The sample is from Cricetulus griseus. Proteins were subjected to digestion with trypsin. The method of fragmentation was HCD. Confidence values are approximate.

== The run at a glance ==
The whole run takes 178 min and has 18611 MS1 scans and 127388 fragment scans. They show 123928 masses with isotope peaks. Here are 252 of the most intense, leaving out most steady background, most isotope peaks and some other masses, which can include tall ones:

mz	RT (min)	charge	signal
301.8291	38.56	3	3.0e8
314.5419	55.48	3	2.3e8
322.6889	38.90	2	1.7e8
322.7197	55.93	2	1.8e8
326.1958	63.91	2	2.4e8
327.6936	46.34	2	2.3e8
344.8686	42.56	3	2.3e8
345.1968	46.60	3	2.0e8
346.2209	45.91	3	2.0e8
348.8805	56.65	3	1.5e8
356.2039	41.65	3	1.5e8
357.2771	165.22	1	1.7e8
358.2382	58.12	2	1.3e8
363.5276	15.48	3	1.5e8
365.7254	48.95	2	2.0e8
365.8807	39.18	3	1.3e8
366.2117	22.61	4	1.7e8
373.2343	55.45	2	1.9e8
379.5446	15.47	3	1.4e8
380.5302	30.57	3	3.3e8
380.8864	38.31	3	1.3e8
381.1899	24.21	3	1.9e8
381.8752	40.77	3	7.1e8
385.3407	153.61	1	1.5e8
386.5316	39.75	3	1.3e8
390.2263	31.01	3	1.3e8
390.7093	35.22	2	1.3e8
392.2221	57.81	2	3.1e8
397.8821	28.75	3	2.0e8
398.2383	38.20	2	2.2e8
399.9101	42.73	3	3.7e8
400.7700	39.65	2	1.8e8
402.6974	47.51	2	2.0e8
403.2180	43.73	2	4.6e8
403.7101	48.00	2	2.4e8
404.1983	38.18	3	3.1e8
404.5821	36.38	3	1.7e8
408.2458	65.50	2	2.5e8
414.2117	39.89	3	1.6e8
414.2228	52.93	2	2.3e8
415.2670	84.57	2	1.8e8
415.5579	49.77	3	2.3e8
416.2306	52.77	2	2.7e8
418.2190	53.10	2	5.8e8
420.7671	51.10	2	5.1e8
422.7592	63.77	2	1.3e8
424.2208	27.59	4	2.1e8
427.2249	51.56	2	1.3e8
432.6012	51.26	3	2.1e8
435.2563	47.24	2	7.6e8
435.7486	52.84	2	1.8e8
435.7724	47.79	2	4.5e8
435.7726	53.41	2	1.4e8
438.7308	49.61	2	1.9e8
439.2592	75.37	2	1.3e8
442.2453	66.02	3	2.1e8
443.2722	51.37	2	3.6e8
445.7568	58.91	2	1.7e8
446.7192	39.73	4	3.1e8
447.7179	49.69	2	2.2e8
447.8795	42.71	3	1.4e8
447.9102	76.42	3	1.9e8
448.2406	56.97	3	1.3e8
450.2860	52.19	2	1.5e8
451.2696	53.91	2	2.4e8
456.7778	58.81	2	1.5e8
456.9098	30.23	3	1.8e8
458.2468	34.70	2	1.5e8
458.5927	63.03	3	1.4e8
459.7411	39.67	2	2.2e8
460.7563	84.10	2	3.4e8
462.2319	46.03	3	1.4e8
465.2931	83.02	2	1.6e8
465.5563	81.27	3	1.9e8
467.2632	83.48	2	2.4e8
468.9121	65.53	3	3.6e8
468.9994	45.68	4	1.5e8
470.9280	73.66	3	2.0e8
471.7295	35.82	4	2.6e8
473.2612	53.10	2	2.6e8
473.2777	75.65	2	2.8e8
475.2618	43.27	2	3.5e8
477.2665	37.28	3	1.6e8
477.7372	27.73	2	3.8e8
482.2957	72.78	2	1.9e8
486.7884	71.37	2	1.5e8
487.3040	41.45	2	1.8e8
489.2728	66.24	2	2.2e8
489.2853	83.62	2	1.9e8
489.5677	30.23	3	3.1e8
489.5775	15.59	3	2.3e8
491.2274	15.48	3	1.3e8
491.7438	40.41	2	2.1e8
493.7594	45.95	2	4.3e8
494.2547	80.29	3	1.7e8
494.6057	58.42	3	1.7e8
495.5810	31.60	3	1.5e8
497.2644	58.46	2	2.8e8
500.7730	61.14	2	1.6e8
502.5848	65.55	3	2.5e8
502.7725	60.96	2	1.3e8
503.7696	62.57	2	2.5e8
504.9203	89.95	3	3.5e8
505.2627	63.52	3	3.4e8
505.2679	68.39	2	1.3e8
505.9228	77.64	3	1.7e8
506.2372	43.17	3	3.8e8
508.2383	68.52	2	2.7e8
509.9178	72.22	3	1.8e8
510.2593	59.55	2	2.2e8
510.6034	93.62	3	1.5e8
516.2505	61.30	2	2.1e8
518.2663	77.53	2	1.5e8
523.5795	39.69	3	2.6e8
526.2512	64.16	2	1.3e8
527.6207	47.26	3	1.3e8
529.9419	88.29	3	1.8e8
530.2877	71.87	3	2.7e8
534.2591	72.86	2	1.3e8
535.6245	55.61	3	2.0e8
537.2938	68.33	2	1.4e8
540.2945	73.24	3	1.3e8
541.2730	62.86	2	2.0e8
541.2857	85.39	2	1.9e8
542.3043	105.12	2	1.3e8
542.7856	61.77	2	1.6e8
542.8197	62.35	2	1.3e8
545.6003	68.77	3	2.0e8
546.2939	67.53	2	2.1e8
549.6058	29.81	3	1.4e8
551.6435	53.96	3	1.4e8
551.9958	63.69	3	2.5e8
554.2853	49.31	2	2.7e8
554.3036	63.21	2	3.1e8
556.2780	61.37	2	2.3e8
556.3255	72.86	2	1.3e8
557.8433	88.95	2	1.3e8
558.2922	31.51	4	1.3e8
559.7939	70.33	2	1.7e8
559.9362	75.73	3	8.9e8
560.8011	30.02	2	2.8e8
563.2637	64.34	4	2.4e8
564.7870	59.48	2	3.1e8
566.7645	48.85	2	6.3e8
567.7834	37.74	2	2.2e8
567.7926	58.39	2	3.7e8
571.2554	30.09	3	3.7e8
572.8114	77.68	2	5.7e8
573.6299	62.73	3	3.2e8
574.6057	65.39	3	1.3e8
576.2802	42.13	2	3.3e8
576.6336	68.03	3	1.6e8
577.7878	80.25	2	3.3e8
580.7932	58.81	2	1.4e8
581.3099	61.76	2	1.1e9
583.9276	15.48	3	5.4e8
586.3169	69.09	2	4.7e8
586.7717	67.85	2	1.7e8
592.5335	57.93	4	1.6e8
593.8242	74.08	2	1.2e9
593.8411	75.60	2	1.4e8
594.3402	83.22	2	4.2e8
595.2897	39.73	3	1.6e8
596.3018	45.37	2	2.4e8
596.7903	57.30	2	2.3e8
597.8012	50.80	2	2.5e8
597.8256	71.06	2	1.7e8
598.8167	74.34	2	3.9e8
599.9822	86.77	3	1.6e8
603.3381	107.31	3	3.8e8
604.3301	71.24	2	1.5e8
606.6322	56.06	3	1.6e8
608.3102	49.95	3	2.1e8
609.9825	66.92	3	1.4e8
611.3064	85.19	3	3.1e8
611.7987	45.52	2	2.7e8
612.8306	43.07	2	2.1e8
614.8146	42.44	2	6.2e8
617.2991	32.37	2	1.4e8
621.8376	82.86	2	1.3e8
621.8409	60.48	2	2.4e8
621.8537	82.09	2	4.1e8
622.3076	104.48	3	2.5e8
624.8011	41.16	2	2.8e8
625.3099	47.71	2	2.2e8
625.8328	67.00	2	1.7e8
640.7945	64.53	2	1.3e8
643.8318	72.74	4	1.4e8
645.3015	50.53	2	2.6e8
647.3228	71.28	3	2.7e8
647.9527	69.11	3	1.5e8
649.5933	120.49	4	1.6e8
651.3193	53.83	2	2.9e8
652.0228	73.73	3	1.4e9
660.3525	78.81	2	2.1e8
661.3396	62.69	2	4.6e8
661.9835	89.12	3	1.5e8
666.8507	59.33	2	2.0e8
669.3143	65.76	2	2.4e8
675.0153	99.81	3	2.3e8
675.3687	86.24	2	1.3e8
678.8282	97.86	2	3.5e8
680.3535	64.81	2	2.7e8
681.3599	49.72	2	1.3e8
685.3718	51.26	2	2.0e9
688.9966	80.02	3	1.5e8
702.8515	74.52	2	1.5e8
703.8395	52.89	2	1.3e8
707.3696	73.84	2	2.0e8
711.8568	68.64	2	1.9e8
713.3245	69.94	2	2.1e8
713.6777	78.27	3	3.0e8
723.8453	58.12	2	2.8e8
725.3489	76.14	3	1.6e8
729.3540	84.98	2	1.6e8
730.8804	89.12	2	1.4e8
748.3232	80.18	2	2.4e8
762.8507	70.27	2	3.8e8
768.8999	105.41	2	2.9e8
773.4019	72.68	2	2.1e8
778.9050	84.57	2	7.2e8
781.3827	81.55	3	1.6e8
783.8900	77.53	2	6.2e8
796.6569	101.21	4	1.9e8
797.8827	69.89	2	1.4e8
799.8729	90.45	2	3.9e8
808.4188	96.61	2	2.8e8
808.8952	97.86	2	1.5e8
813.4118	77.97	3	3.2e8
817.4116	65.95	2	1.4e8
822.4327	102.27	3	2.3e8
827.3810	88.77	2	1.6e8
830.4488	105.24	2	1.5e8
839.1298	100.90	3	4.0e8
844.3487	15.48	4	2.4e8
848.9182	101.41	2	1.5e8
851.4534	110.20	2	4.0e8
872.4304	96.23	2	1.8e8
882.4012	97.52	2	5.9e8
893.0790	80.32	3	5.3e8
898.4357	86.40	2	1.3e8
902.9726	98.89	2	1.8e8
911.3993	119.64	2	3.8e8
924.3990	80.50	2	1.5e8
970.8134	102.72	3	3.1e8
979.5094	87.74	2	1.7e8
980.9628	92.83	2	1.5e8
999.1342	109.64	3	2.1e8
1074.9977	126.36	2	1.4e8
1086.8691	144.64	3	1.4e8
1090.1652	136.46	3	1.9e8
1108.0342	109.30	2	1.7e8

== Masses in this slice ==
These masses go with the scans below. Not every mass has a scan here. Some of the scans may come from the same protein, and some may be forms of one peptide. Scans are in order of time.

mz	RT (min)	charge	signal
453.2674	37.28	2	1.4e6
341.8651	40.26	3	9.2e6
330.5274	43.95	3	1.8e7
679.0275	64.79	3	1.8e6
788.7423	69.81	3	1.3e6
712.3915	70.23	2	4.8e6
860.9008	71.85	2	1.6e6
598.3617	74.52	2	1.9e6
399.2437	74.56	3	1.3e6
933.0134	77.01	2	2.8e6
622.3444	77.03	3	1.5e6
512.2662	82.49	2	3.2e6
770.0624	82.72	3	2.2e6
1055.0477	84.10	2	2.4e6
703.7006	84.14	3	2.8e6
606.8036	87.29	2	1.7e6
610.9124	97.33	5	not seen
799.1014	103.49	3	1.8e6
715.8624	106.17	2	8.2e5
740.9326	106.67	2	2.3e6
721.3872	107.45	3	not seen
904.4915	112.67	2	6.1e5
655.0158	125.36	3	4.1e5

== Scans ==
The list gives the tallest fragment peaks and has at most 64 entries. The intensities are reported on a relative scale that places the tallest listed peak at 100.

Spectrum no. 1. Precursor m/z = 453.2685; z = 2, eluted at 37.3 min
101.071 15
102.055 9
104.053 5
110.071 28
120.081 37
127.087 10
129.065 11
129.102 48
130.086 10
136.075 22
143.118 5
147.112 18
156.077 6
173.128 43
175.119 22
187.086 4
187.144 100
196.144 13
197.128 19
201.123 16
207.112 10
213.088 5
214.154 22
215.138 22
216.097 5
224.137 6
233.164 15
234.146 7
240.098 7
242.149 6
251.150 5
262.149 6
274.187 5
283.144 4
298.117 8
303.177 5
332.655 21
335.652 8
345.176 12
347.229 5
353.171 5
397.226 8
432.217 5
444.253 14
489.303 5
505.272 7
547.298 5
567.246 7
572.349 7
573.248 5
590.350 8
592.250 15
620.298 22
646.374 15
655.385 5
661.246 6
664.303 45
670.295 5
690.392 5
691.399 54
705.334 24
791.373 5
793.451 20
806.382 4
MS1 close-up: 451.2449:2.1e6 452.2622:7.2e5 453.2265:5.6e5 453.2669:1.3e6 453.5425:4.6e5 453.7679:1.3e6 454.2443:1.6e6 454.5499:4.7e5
Peak identities:
129.102: y(1)-H2O
130.086: y(1)-NH3
147.112: y(1)
187.144: a(2)
197.128: b(2)-H2O
201.123: y(4)-NH3++
215.138: b(2)
234.146: y(2)
345.176: int(TTAA)
347.229: y(3)
489.303: y(5)
590.350: y(6)
691.399: y(7)
Peptide call: TITTAAISK
Conf.: confident, 99%
Protein: Diphosphomevalonate decarboxylase (Mvd, G3GRT8)

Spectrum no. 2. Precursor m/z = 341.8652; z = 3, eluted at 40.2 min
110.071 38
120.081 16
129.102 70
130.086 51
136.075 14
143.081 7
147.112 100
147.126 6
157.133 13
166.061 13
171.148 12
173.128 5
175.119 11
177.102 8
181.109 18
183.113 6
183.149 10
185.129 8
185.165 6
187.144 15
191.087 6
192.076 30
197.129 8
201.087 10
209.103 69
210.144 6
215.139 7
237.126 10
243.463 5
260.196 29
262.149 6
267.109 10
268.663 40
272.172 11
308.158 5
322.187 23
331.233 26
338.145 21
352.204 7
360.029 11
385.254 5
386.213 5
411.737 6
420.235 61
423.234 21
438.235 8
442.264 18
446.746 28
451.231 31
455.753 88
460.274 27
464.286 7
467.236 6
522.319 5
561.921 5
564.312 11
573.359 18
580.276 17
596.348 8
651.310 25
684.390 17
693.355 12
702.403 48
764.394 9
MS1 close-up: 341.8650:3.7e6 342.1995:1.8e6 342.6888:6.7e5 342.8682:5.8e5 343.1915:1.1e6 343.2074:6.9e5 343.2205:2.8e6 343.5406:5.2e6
Peak identities:
110.071: H immonium
129.102: y(1)-H2O
130.086: y(1)-NH3
147.112: y(1)
157.133: a(2)
181.109: int(AH-CO)
185.129: b(2)
201.087: int(EA)
209.103: int(AH)
260.196: y(2)
267.109: int(HE)
322.187: b(3)
331.233: y(3)
338.145: int(AHE)
420.235: y(7)++
423.234: a(4)
442.264: y(4)-H2O
446.746: y(8)-H2O++
451.231: b(4)
455.753: y(8)++
460.274: y(4)
564.312: b(5)
573.359: y(5)
684.390: y(6)-H2O
693.355: b(6)
702.403: y(6)
764.394: b(7)
Peptide call: LAHEIEALK
Conf.: confident, 99%
Protein: Nardilysin (Nrdc, A0A8C2MUW3)

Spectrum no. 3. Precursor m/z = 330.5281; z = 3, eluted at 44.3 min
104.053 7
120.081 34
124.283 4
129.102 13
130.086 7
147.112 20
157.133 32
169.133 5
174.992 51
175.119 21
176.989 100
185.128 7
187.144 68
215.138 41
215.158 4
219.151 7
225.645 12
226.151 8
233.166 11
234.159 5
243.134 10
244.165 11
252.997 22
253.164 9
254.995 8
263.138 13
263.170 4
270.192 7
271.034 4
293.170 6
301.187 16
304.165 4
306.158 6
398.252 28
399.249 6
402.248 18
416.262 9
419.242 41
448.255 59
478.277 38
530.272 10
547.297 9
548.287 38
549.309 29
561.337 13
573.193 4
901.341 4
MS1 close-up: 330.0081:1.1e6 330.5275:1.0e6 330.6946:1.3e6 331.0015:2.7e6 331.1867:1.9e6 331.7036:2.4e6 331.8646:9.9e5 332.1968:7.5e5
Peak identities: no assignments
Peptide call: not identified

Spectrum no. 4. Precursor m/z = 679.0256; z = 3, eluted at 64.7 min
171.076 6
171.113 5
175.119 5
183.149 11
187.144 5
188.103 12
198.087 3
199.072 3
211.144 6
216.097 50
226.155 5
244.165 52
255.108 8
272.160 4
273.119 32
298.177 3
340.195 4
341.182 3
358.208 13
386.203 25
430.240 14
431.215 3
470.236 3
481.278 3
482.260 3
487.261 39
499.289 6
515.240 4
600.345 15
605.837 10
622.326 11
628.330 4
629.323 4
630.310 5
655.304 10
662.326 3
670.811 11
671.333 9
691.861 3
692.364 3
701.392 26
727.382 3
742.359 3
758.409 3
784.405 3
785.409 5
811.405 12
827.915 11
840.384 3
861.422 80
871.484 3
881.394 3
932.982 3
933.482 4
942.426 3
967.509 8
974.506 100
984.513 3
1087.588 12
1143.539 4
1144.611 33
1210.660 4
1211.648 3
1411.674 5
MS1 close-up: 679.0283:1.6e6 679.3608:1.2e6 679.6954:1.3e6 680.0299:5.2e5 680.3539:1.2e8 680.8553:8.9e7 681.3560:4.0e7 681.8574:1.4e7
Peak identities:
171.113: b(2)
226.155: y(2)-H2O
244.165: y(2)
341.182: y(3)-H2O
605.837: y(11)++
622.326: y(18)+++
630.310: y(6)
691.861: y(13)++
692.364: b(8)-H2O
727.382: y(14)++
758.409: y(7)
784.405: y(15)++
827.915: y(16)++
871.484: y(8)
932.982: y(18)++
933.482: y(18)++ iso1
1210.660: y(11)
Peptide call: VAPLSNAGDPEIIKSPSDPK
Conf.: fairly confident, 90%
Protein: Nardilysin (Nrdc, A0A8C2MUW3)

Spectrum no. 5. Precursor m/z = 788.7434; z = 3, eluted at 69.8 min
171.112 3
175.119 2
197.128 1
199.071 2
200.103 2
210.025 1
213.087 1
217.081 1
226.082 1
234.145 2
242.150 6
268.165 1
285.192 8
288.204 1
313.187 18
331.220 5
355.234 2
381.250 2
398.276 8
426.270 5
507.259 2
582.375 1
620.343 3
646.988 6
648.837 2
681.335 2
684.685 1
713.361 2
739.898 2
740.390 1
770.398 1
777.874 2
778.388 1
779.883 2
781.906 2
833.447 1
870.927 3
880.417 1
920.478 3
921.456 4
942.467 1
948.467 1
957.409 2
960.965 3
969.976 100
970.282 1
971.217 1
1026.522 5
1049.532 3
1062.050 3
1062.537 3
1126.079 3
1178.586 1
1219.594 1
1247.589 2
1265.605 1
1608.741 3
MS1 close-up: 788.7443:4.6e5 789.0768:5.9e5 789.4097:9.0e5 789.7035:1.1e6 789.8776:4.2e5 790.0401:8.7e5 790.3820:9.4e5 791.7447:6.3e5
Peak identities:
171.112: b(2)
175.119: y(1)
197.128: int(PV)
199.071: int(ES-H2O)
200.103: int(GAA)
217.081: int(ES)
242.150: b(3)
285.192: a(4)
313.187: b(4)
331.220: y(2)
398.276: a(5)
426.270: b(5)
648.837: y(12)++
713.361: y(13)++
777.874: y(14)++
870.927: y(16)++
921.456: y(17)++
960.965: y(18)-H2O++
969.976: y(18)++
1026.522: y(19)++
1062.050: y(20)++
1126.079: y(22)++
Peptide call: LGAAIPTSVEEGPESQGPVVDRR
Conf.: confident, 99%
Protein: DNA-directed RNA polymerase subunit (Polr1h, G3HVU7)

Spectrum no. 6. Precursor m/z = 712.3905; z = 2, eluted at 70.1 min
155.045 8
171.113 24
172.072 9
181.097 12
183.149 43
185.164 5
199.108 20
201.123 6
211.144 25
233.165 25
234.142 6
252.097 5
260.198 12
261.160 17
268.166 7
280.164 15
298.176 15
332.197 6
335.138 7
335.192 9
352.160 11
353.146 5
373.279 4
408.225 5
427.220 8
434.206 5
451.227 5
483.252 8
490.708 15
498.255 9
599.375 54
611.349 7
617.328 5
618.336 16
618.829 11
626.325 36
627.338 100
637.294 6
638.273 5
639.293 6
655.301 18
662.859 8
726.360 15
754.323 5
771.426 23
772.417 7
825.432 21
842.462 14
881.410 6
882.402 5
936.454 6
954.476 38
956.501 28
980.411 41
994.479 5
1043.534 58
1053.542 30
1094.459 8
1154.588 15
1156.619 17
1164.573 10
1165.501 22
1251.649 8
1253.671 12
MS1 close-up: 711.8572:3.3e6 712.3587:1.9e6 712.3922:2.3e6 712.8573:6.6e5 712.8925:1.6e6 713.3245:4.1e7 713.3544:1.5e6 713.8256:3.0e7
Relative to scan 4, this peptide measures about 611.29 Da lighter. The peaks in common include that scan's b(2). Moved by the same mass, divided by the ion's charge: that scan's y(8) to 260.198 (y(2) here), y(11) to 599.375 (y(5) here), y(18)++ to 627.338 (y(12)++ here).
Peak identities:
171.113: b(2)
183.149: int(PL-CO)
201.123: int(LS)
211.144: int(PL)
260.198: y(2)
268.166: b(3)
280.164: int(PLS-H2O)
298.176: int(PLS)
373.279: y(3)
483.252: int(PLSNA)
599.375: y(5)
618.336: y(12)-H2O++
618.829: y(12)-NH3++
627.338: y(12)++
662.859: y(13)++
771.426: y(7)
825.432: y(8)-NH3
842.462: y(8)
956.501: y(9)
1043.534: y(10)
1156.619: y(11)
1164.573: b(12)
1253.671: y(12)
Peptide call: VAPLSNAGDPEIIK
Conf.: confident, 99%
Protein: Nardilysin (Nrdc, A0A8C2MUW3)
Probably mixed in: GNPTVEVDLYTSK [z=2] - b(2) 172.072, y(3) 335.192, y(4) 498.255, y(6) 726.360, y(8) 954.476, y(9) 1053.542, y(10) 1154.588, y(11) 1251.649

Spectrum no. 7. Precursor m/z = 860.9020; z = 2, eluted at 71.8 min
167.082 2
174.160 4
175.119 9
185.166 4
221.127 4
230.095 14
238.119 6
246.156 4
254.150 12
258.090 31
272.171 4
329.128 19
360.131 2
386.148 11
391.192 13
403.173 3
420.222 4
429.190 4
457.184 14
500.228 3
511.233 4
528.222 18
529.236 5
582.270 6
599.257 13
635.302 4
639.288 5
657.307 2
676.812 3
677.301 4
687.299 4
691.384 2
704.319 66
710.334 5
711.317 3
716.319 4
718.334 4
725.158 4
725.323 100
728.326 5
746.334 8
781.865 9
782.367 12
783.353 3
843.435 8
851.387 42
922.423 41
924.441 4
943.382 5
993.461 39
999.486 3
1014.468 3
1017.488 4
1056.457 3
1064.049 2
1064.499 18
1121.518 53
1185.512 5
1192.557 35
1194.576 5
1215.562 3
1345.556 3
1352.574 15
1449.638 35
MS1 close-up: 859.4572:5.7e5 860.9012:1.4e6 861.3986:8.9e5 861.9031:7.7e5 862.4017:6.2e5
Peak identities:
175.119: y(1)
230.095: int(PC[Carbamidomethyl]-CO)
254.150: b(3)-H2O
258.090: int(PC[Carbamidomethyl])
329.128: int(PC[Carbamidomethyl]A)
360.131: int(C[Carbamidomethyl]AGA)
386.148: int(PC[Carbamidomethyl]AG)
391.192: y(3)
457.184: int(PC[Carbamidomethyl]AGA)
511.233: b(5)-H2O
528.222: int(PC[Carbamidomethyl]AGAA)
582.270: b(6)-H2O
639.288: b(7)-H2O
657.307: b(7)
687.299: y(6)-NH3
704.319: y(6)
710.334: b(8)-H2O
716.319: y(14)-H2O++
725.323: y(14)++
781.865: y(15)++
782.367: y(15)++ iso1
851.387: y(7)
922.423: y(8)
993.461: y(9)
1017.488: b(11)
1064.499: y(10)
1121.518: y(11)
1192.557: y(12)
1352.574: y(13)
1449.638: y(14)
Peptide call: ASLPC[Carbamidomethyl]AGAAAFPTDSER
Conf.: confident, 99%
Protein: Cysteine protease (Atg4b, A0A8C2LFU3)

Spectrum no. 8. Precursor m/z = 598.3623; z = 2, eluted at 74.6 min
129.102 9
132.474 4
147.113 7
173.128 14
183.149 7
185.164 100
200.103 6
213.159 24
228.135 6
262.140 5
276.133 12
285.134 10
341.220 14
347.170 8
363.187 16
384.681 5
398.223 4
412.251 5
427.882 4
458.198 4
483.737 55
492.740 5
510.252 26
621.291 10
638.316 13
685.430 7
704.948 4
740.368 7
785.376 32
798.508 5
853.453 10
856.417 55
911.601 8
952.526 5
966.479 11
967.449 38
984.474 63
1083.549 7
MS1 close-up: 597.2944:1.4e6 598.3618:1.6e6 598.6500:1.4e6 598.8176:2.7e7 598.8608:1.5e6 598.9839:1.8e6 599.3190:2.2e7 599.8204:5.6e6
Peak identities:
129.102: y(1)-H2O
147.113: y(1)
285.134: b(2)
398.223: b(3)
685.430: y(6)
798.508: y(7)
911.601: y(8)
Peptide call: FHLISPLIQK
Conf.: fairly confident, 90%
Protein: Nardilysin (Nrdc, A0A8C2MUW3)
Probably mixed in: LVQAFQFTDK [z=2] - b(2) 213.159, y(2) 262.140, b(3) 341.220, y(3) 363.187, y(5) 638.316, y(9) 1083.549

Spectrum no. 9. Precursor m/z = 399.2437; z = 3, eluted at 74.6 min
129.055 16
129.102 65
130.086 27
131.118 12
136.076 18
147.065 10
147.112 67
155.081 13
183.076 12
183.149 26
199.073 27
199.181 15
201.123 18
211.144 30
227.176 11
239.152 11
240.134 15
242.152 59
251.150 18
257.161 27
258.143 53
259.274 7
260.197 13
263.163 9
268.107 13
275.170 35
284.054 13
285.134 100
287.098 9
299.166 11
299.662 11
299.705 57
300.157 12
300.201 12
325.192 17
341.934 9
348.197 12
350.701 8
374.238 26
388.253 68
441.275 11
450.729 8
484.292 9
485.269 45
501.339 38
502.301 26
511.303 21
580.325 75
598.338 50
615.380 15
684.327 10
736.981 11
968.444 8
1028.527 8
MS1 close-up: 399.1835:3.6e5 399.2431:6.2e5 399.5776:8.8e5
Peak identities:
129.102: y(1)-H2O
130.086: y(1)-NH3
147.112: y(1)
183.149: int(PL-CO)
199.181: int(LI-CO)
201.123: int(IS)
211.144: int(PL)
227.176: int(LI)
251.150: int(HL)
257.161: y(2)-H2O
258.143: y(2)-NH3
275.170: y(2)
285.134: b(2)
348.197: b(6)++
388.253: y(3)
501.339: y(4)
511.303: b(4)
580.325: b(5)-H2O
598.338: b(5)
Peptide call: FHLISPLIQK
Conf.: confident, 99%
Protein: Nardilysin (Nrdc, A0A8C2MUW3)

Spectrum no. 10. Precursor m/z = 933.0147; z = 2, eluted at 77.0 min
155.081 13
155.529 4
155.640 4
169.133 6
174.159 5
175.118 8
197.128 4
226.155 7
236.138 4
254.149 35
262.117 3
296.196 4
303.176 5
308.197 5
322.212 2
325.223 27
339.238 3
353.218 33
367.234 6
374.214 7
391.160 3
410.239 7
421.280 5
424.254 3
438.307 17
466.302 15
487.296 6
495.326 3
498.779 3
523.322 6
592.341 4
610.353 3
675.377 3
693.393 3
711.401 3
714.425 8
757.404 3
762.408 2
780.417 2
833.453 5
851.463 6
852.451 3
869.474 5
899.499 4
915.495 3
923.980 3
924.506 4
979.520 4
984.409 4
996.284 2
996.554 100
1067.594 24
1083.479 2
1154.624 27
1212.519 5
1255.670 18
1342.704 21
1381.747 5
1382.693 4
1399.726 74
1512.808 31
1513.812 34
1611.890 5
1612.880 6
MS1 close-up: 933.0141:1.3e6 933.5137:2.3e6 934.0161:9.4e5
Peak identities:
155.081: b(2)
169.133: int(PV-CO)
175.118: y(1)
197.128: int(PV)
226.155: a(3)
236.138: b(3)-H2O
254.149: b(3)
296.196: int(PVV)
303.176: y(2)
325.223: a(4)
353.218: b(4)
374.214: y(3)
438.307: a(5)
466.302: b(5)
487.296: y(4)
495.326: a(6)
498.779: y(10)++
523.322: b(6)
592.341: b(7)-H2O
610.353: b(7)
693.393: b(8)-H2O
711.401: b(8)
714.425: y(7)
780.417: b(9)-H2O
851.463: b(10)-H2O
869.474: b(10)
899.499: y(9)
924.506: p-NH3++
979.520: y(10)-NH3
996.554: y(10)
1067.594: y(11)
1154.624: y(12)
1255.670: y(13)
1342.704: y(14)
1382.693: y(15)-NH3
1399.726: y(15)
1512.808: y(16)
1513.812: y(16) iso1
1611.890: y(17)
1612.880: y(17) iso1
Peptide call: GPVVIGSTSAPGQGGILAQR
Conf.: confident, 99%
Protein: Translocon-associated protein subunit beta (Ssr2, G3HGA2)

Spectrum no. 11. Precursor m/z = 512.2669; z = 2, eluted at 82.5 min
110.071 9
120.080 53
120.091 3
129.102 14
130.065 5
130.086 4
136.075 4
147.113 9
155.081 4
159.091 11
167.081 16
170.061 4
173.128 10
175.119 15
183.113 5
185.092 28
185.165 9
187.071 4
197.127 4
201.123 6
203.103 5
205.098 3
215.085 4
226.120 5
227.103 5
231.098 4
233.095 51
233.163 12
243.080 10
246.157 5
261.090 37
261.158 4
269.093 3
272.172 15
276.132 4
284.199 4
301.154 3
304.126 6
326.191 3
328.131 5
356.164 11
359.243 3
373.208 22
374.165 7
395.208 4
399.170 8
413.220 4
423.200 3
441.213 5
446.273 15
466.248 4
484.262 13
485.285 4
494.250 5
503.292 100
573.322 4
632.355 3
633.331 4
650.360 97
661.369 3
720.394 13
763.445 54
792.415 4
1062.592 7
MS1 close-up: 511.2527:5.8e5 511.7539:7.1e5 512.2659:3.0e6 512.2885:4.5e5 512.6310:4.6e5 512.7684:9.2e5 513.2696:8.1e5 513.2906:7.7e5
Peak identities:
120.080: F immonium
173.128: int(SL-CO)
175.119: y(1)
183.113: int(SL-H2O)
201.123: int(SL)
205.098: int(FG)
233.095: a(2)
233.163: int(LF-CO)
243.080: b(2)-H2O
246.157: y(2)
261.090: b(2)
261.158: int(LF)
356.164: b(3)-H2O
359.243: y(3)
446.273: y(4)
485.285: y(5)-H2O
503.292: y(5)
632.355: y(6)-H2O
633.331: y(6)-NH3
650.360: y(6)
763.445: y(7)
Peptide call: EMLFGSLAR
Conf.: confident, 99%
Protein: Nardilysin (Nrdc, A0A8C2MUW3)

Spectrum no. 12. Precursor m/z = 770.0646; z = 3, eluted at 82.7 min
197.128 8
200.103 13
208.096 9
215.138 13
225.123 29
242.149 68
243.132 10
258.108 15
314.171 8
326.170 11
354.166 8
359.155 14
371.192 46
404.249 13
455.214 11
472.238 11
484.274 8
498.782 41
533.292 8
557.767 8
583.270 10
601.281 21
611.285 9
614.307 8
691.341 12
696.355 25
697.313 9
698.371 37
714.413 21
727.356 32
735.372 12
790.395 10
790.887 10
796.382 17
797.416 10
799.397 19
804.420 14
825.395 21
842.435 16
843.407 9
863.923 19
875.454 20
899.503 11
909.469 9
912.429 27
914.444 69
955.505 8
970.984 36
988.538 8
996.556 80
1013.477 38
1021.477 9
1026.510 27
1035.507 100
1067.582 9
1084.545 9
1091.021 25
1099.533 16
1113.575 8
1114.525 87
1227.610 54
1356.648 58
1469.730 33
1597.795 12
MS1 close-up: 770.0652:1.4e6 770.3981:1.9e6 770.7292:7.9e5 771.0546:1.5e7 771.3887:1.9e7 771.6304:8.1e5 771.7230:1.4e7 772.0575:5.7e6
Against scan 10, this peptide measures about 443.16 Da heavier. The peaks in common include that scan's y(9), y(10) and y(10)++. Moved by the same mass: scan 10's b(3) to 697.313 (b(7) here), b(4) to 796.382 (b(8) here), b(5) to 909.469 (b(9) here).
Peak identities:
200.103: b(2)
498.782: y(10)++
697.313: b(7)
796.382: b(8)
899.503: y(9)
909.469: b(9)
996.556: y(10)
1035.507: b(11)-H2O
Peptide call: AQEDGPVVIGSTSAPGQGGILAQR
Conf.: fairly confident, 90%
Protein: Translocon-associated protein subunit beta (Ssr2, G3HGA2)

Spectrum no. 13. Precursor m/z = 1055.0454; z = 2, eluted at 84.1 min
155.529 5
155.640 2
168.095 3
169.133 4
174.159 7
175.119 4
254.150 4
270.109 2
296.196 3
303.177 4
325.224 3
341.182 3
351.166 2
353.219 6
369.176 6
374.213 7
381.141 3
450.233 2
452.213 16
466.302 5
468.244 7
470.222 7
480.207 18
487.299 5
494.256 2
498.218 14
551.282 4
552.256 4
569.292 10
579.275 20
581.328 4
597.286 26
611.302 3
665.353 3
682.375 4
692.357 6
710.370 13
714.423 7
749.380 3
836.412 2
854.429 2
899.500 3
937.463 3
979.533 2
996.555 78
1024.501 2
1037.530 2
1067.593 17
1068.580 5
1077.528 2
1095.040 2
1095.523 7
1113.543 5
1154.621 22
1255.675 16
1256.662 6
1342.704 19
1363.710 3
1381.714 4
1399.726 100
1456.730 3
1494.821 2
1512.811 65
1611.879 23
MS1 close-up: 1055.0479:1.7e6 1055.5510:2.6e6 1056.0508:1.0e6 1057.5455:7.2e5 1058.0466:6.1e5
Compared with scan 12, this peptide measures about 199.10 Da lighter. The peaks in common include that scan's y(9) and y(10). Shifted by that mass: that scan's b(7) to 498.218 (b(5) here), b(8) to 597.286 (b(6) here), b(9) to 710.370 (b(7) here).
Peak identities:
175.119: y(1)
254.150: int(GPV)
270.109: int(DGP)
296.196: int(PVV)
303.177: y(2)
353.219: int(GPVV)
369.176: int(DGPV)
374.213: y(3)
381.141: b(4)-H2O
466.302: int(PVVIG)
470.222: a(5)
480.207: b(5)-H2O
487.299: y(4)
498.218: b(5)
569.292: a(6)
579.275: b(6)-H2O
597.286: b(6)
682.375: a(7)
692.357: b(7)-H2O
710.370: b(7)
714.423: y(7)
749.380: b(8)-H2O
836.412: b(9)-H2O
854.429: b(9)
899.500: y(9)
937.463: b(10)-H2O
979.533: y(10)-NH3
996.555: y(10)
1024.501: b(11)-H2O
1067.593: y(11)
1095.523: b(12)-H2O
1113.543: b(12)
1154.621: y(12)
1255.675: y(13)
1342.704: y(14)
1381.714: y(15)-H2O
1399.726: y(15)
1512.811: y(16)
1611.879: y(17)
Peptide call: EDGPVVIGSTSAPGQGGILAQR
Conf.: confident, 99%
Protein: Translocon-associated protein subunit beta (Ssr2, G3HGA2)

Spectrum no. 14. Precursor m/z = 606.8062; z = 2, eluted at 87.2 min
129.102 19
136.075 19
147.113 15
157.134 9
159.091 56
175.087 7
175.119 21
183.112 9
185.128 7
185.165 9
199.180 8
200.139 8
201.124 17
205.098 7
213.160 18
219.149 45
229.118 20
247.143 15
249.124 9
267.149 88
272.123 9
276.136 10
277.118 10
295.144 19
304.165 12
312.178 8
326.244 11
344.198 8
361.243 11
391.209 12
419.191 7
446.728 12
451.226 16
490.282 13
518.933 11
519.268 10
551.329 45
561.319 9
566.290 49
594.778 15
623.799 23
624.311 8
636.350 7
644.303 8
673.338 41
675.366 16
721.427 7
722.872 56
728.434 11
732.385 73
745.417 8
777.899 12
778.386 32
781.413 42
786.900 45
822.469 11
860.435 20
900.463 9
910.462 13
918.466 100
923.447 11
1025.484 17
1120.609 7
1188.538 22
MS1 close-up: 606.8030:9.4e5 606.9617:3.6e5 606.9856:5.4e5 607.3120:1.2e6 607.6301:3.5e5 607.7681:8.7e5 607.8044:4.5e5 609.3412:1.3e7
Peak identities:
129.102: y(1)-H2O
147.113: y(1)
159.091: W immonium
267.149: a(2)
295.144: b(2)
361.243: y(3)
451.226: y(8)-NH3++
490.282: y(4)
561.319: y(5)
675.366: y(6)
732.385: y(7)
900.463: y(8)-H2O
918.466: y(8)
Peptide call: FFWGNAETLK
Conf.: confident, 99%
Protein: Nardilysin (Nrdc, A0A8C2MUW3)

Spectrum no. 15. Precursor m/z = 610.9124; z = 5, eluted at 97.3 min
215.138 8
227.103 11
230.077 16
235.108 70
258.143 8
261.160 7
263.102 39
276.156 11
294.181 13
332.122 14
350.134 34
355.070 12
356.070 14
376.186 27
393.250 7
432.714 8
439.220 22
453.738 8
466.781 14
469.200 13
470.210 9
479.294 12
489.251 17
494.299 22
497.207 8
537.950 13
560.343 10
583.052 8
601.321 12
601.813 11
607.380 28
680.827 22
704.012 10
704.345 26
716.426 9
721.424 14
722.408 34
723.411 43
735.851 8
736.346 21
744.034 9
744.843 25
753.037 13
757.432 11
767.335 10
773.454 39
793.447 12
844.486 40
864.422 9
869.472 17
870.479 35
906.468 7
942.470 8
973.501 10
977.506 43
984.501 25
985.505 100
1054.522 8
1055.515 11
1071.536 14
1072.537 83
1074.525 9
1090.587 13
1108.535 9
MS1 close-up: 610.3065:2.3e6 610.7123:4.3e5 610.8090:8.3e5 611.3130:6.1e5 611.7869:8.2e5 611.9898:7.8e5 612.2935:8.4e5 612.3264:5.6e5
Peak identities: no assignments
Peptide call: not identified

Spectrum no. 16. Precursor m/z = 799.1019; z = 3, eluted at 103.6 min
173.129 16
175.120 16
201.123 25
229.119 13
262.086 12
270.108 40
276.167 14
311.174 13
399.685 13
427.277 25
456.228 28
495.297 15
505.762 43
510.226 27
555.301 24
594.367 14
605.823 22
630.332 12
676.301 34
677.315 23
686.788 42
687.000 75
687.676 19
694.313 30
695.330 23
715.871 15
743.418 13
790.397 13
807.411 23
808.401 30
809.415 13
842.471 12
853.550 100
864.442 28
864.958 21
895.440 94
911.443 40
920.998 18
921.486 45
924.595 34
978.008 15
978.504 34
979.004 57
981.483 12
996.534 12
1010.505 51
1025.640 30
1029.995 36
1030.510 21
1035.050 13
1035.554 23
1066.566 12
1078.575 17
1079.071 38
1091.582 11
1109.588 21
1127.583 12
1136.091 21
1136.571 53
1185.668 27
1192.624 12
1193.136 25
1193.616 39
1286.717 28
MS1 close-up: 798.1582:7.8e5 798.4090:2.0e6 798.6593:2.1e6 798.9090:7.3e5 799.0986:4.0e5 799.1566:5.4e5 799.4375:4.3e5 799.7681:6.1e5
Peak identities:
311.174: int(PVN)
399.685: b(7)++
427.277: y(8)++
456.228: b(8)++
495.297: int(PVNIA)
505.762: b(9)++
555.301: b(10)++
605.823: b(11)++
677.315: b(12)-NH3++
853.550: y(8)
911.443: b(8)
920.998: y(17)++
924.595: y(9)
1010.505: b(9)
1025.640: y(10)
1091.582: b(10)-H2O
1109.588: b(10)
1185.668: y(11)
1192.624: b(11)-H2O
1193.616: b(11)-NH3
1286.717: y(12)
Peptide call: [Acetyl]-ASEKPQDLVVTC[Carbamidomethyl]TAPVNIAVIK
Conf.: fairly confident, 90%
Protein: Diphosphomevalonate decarboxylase (Mvd, G3GRT8)

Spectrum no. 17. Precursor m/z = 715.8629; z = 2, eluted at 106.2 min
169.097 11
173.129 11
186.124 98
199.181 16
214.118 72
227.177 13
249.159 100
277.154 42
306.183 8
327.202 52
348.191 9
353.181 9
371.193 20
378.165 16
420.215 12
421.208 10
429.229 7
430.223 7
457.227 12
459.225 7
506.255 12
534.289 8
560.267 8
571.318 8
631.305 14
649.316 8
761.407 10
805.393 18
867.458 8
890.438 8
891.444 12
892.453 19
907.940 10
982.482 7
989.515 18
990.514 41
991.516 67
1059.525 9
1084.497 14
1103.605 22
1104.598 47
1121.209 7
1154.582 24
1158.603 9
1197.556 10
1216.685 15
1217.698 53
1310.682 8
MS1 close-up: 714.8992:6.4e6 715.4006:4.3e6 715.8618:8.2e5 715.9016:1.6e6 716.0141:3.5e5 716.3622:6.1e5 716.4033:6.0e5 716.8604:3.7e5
Peak identities:
249.159: a(2)
277.154: b(2)
348.191: b(3)
378.165: y(3)
506.255: y(4)
867.458: y(7)
982.482: y(8)
Peptide call: YIATDFTLKPFD
Conf.: fairly confident, 90%
Protein: Nardilysin (Nrdc, A0A8C2MUW3)

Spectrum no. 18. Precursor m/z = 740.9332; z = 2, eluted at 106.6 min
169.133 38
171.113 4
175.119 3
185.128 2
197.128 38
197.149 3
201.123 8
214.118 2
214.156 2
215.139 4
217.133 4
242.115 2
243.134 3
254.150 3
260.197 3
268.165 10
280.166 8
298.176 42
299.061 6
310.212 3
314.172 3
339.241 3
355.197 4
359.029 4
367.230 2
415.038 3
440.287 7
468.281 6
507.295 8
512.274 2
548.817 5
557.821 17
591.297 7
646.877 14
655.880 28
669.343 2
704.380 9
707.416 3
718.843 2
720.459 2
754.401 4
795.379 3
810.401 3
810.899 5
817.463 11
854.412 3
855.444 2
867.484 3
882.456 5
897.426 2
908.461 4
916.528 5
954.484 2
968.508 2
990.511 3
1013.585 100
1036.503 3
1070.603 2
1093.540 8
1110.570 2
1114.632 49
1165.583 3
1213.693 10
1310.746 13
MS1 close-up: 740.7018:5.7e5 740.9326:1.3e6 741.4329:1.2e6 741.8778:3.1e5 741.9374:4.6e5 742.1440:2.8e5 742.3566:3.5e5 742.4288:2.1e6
Peak identities:
169.133: int(PV-CO)
171.113: b(2)
197.128: int(PV)
201.123: int(VT)
215.139: int(EL-CO)
243.134: int(EL)
260.197: y(2)
268.165: b(3)
280.166: int(PVT-H2O)
298.176: int(PVT)
310.212: int(LPV)
367.230: b(4)
440.287: a(5)
468.281: b(5)
507.295: y(9)++
548.817: y(10)-H2O++
557.821: y(10)++
591.297: y(5)
646.877: y(12)-H2O++
655.880: y(12)++
704.380: y(6)
817.463: y(7)
916.528: y(8)
1013.585: y(9)
1114.632: y(10)
1213.693: y(11)
1310.746: y(12)
Peptide call: GLPVTPVLLSDELK
Conf.: confident, 99%
Protein: Diphosphomevalonate decarboxylase (Mvd, G3GRT8)

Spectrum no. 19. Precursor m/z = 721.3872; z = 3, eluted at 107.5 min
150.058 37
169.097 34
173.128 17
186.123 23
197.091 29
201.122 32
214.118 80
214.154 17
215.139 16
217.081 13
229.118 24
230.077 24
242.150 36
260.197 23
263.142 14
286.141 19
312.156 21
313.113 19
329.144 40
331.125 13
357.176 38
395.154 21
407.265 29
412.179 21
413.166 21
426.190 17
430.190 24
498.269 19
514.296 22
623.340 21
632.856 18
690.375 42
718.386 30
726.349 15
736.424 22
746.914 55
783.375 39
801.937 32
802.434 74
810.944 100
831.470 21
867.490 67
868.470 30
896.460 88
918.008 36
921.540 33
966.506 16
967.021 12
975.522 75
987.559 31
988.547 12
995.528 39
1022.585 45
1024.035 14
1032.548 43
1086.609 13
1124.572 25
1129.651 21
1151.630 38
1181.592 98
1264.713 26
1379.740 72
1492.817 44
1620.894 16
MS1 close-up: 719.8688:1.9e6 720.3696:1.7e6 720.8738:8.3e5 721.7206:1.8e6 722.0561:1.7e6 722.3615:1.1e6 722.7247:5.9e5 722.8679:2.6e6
Peak identities:
230.077: b(2)
260.197: y(2)
329.144: b(3)
407.265: y(3)
498.269: b(10)++
783.375: b(8)
995.528: b(10)
1124.572: b(11)
Peptide call: NDVGGSPRVLEKQWTSFLK with an M+1 precursor
Conf.: leaning, 75%
Protein: Perilipin-4 (H671_5g15167, A0A061I1Y4), if the peptide is right

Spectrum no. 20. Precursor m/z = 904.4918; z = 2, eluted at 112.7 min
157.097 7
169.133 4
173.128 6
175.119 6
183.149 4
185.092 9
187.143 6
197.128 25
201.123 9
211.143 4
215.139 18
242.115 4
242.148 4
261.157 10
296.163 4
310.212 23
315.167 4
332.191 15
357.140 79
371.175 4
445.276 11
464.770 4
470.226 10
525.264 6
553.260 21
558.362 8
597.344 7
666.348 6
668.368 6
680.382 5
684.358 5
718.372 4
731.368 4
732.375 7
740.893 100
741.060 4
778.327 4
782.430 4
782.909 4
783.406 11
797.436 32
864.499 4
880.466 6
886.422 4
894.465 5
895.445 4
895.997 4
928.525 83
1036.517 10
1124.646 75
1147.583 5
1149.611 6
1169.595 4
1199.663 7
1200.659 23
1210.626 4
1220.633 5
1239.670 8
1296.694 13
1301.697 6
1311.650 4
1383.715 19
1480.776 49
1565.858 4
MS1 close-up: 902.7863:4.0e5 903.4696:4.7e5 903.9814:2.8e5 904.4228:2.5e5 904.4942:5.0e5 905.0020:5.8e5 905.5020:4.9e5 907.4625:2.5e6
Peak identities:
157.097: int(PS-CO)
183.149: int(LP-CO)
185.092: int(PS)
187.143: a(2)
197.128: b(2)-H2O
211.143: int(LP)
215.139: b(2)
242.115: int(PSG)
261.157: y(2)
310.212: b(3)-H2O
315.167: y(3)-NH3
332.191: y(3)
357.140: int(PSGD)
371.175: int(PC[Carbamidomethyl]L)
445.276: y(4)
464.770: y(8)++
553.260: int(PSGDPV)
558.362: y(5)
597.344: int(PC[Carbamidomethyl]LLL)
666.348: b(7)-H2O
680.382: int(PVPC[Carbamidomethyl]LL)
684.358: b(7)
732.375: y(14)-NH3++
740.893: y(14)++
797.436: y(15)++
880.466: b(9)
895.997: p-NH3++
928.525: y(8)
1124.646: y(10)
1239.670: y(11)
1296.694: y(12)
1383.715: y(13)
1480.776: y(14)
Peptide call: LTLPSGDPVPC[Carbamidomethyl]LLLANK
Conf.: fairly confident, 90%
Protein: Solute carrier family 41 member (I79_007596, G3HAY3)

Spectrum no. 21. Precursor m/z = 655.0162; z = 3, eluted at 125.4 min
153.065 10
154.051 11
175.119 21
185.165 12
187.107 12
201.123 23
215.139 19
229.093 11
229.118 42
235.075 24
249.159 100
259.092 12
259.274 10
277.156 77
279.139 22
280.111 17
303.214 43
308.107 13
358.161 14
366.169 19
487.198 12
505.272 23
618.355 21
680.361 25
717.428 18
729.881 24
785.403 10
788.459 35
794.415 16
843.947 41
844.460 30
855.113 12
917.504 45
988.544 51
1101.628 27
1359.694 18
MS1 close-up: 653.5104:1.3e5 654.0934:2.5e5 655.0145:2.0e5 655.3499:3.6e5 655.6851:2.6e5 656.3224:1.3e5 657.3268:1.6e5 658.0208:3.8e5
Peak identities:
175.119: y(1)
201.123: int(LS)
229.118: int(VE)
249.159: a(2)
259.092: int(EE)
277.156: b(2)
303.214: y(2)
358.161: int(EVE)
505.272: b(4)
618.355: y(5)
680.361: y(12)++
717.428: y(6)
785.403: y(14)-H2O++
788.459: y(7)
794.415: y(14)++
843.947: y(15)++
917.504: y(8)
988.544: y(9)
1101.628: y(10)
1359.694: y(12)
Peptide call: YLVEVEELAEAVLSDKR
Conf.: confident, 99%
Protein: p53 and DNA damage-regulated protein 1 (Pdrg1, G3HEA1)

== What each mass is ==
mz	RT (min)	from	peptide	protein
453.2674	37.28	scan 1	TITTAAISK	Mvd
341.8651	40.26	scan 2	LAHEIEALK	Nrdc
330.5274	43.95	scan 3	unassigned	-
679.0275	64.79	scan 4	VAPLSNAGDPEIIKSPSDPK	Nrdc
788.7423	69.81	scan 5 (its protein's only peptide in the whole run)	LGAAIPTSVEEGPESQGPVVDRR	Polr1h (rests on one peptide)
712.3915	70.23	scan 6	VAPLSNAGDPEIIK	Nrdc
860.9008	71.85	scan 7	ASLPC[Carbamidomethyl]AGAAAFPTDSER	Atg4b
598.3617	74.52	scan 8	FHLISPLIQK	Nrdc
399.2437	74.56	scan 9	FHLISPLIQK	Nrdc
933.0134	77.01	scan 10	GPVVIGSTSAPGQGGILAQR	Ssr2
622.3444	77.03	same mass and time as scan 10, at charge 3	GPVVIGSTSAPGQGGILAQR	Ssr2
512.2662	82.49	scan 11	EMLFGSLAR	Nrdc
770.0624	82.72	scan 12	AQEDGPVVIGSTSAPGQGGILAQR	Ssr2
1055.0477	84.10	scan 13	EDGPVVIGSTSAPGQGGILAQR	Ssr2
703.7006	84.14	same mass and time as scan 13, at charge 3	EDGPVVIGSTSAPGQGGILAQR	Ssr2
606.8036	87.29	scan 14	FFWGNAETLK	Nrdc
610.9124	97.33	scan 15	unassigned	-
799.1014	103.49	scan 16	[Acetyl]-ASEKPQDLVVTC[Carbamidomethyl]TAPVNIAVIK	Mvd
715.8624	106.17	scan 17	YIATDFTLKPFD	Nrdc
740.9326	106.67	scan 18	GLPVTPVLLSDELK	Mvd
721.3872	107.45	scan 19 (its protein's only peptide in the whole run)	NDVGGSPRVLEKQWTSFLK with an M+1 precursor (uncertain)	Perilipin-4 (A0A061I1Y4), if the peptide is right (rests on one peptide)
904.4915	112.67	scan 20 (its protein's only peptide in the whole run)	LTLPSGDPVPC[Carbamidomethyl]LLLANK	Solute carrier family 41 member (G3HAY3) (rests on one peptide)
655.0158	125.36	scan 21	YLVEVEELAEAVLSDKR	Pdrg1

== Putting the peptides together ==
- Scans 1, 16 and 18: 3 peptides of Diphosphomevalonate decarboxylase (Mvd, G3GRT8). These scans cover residues 2-23, 51-59 and 343-356 of its 401 residues.
- Scans 2, 4, 6, 8, 9, 11, 14 and 17: 7 peptides of Nardilysin (Nrdc, A0A8C2MUW3). These scans cover residues 91-110, 387-395, 403-412, 722-733, 768-777 and 1113-1121 of its 1210 residues.
- Scans 10, 12 and 13: 3 peptides of Translocon-associated protein subunit beta (Ssr2, G3HGA2). These scans cover residues 114-137 of its 183 residues.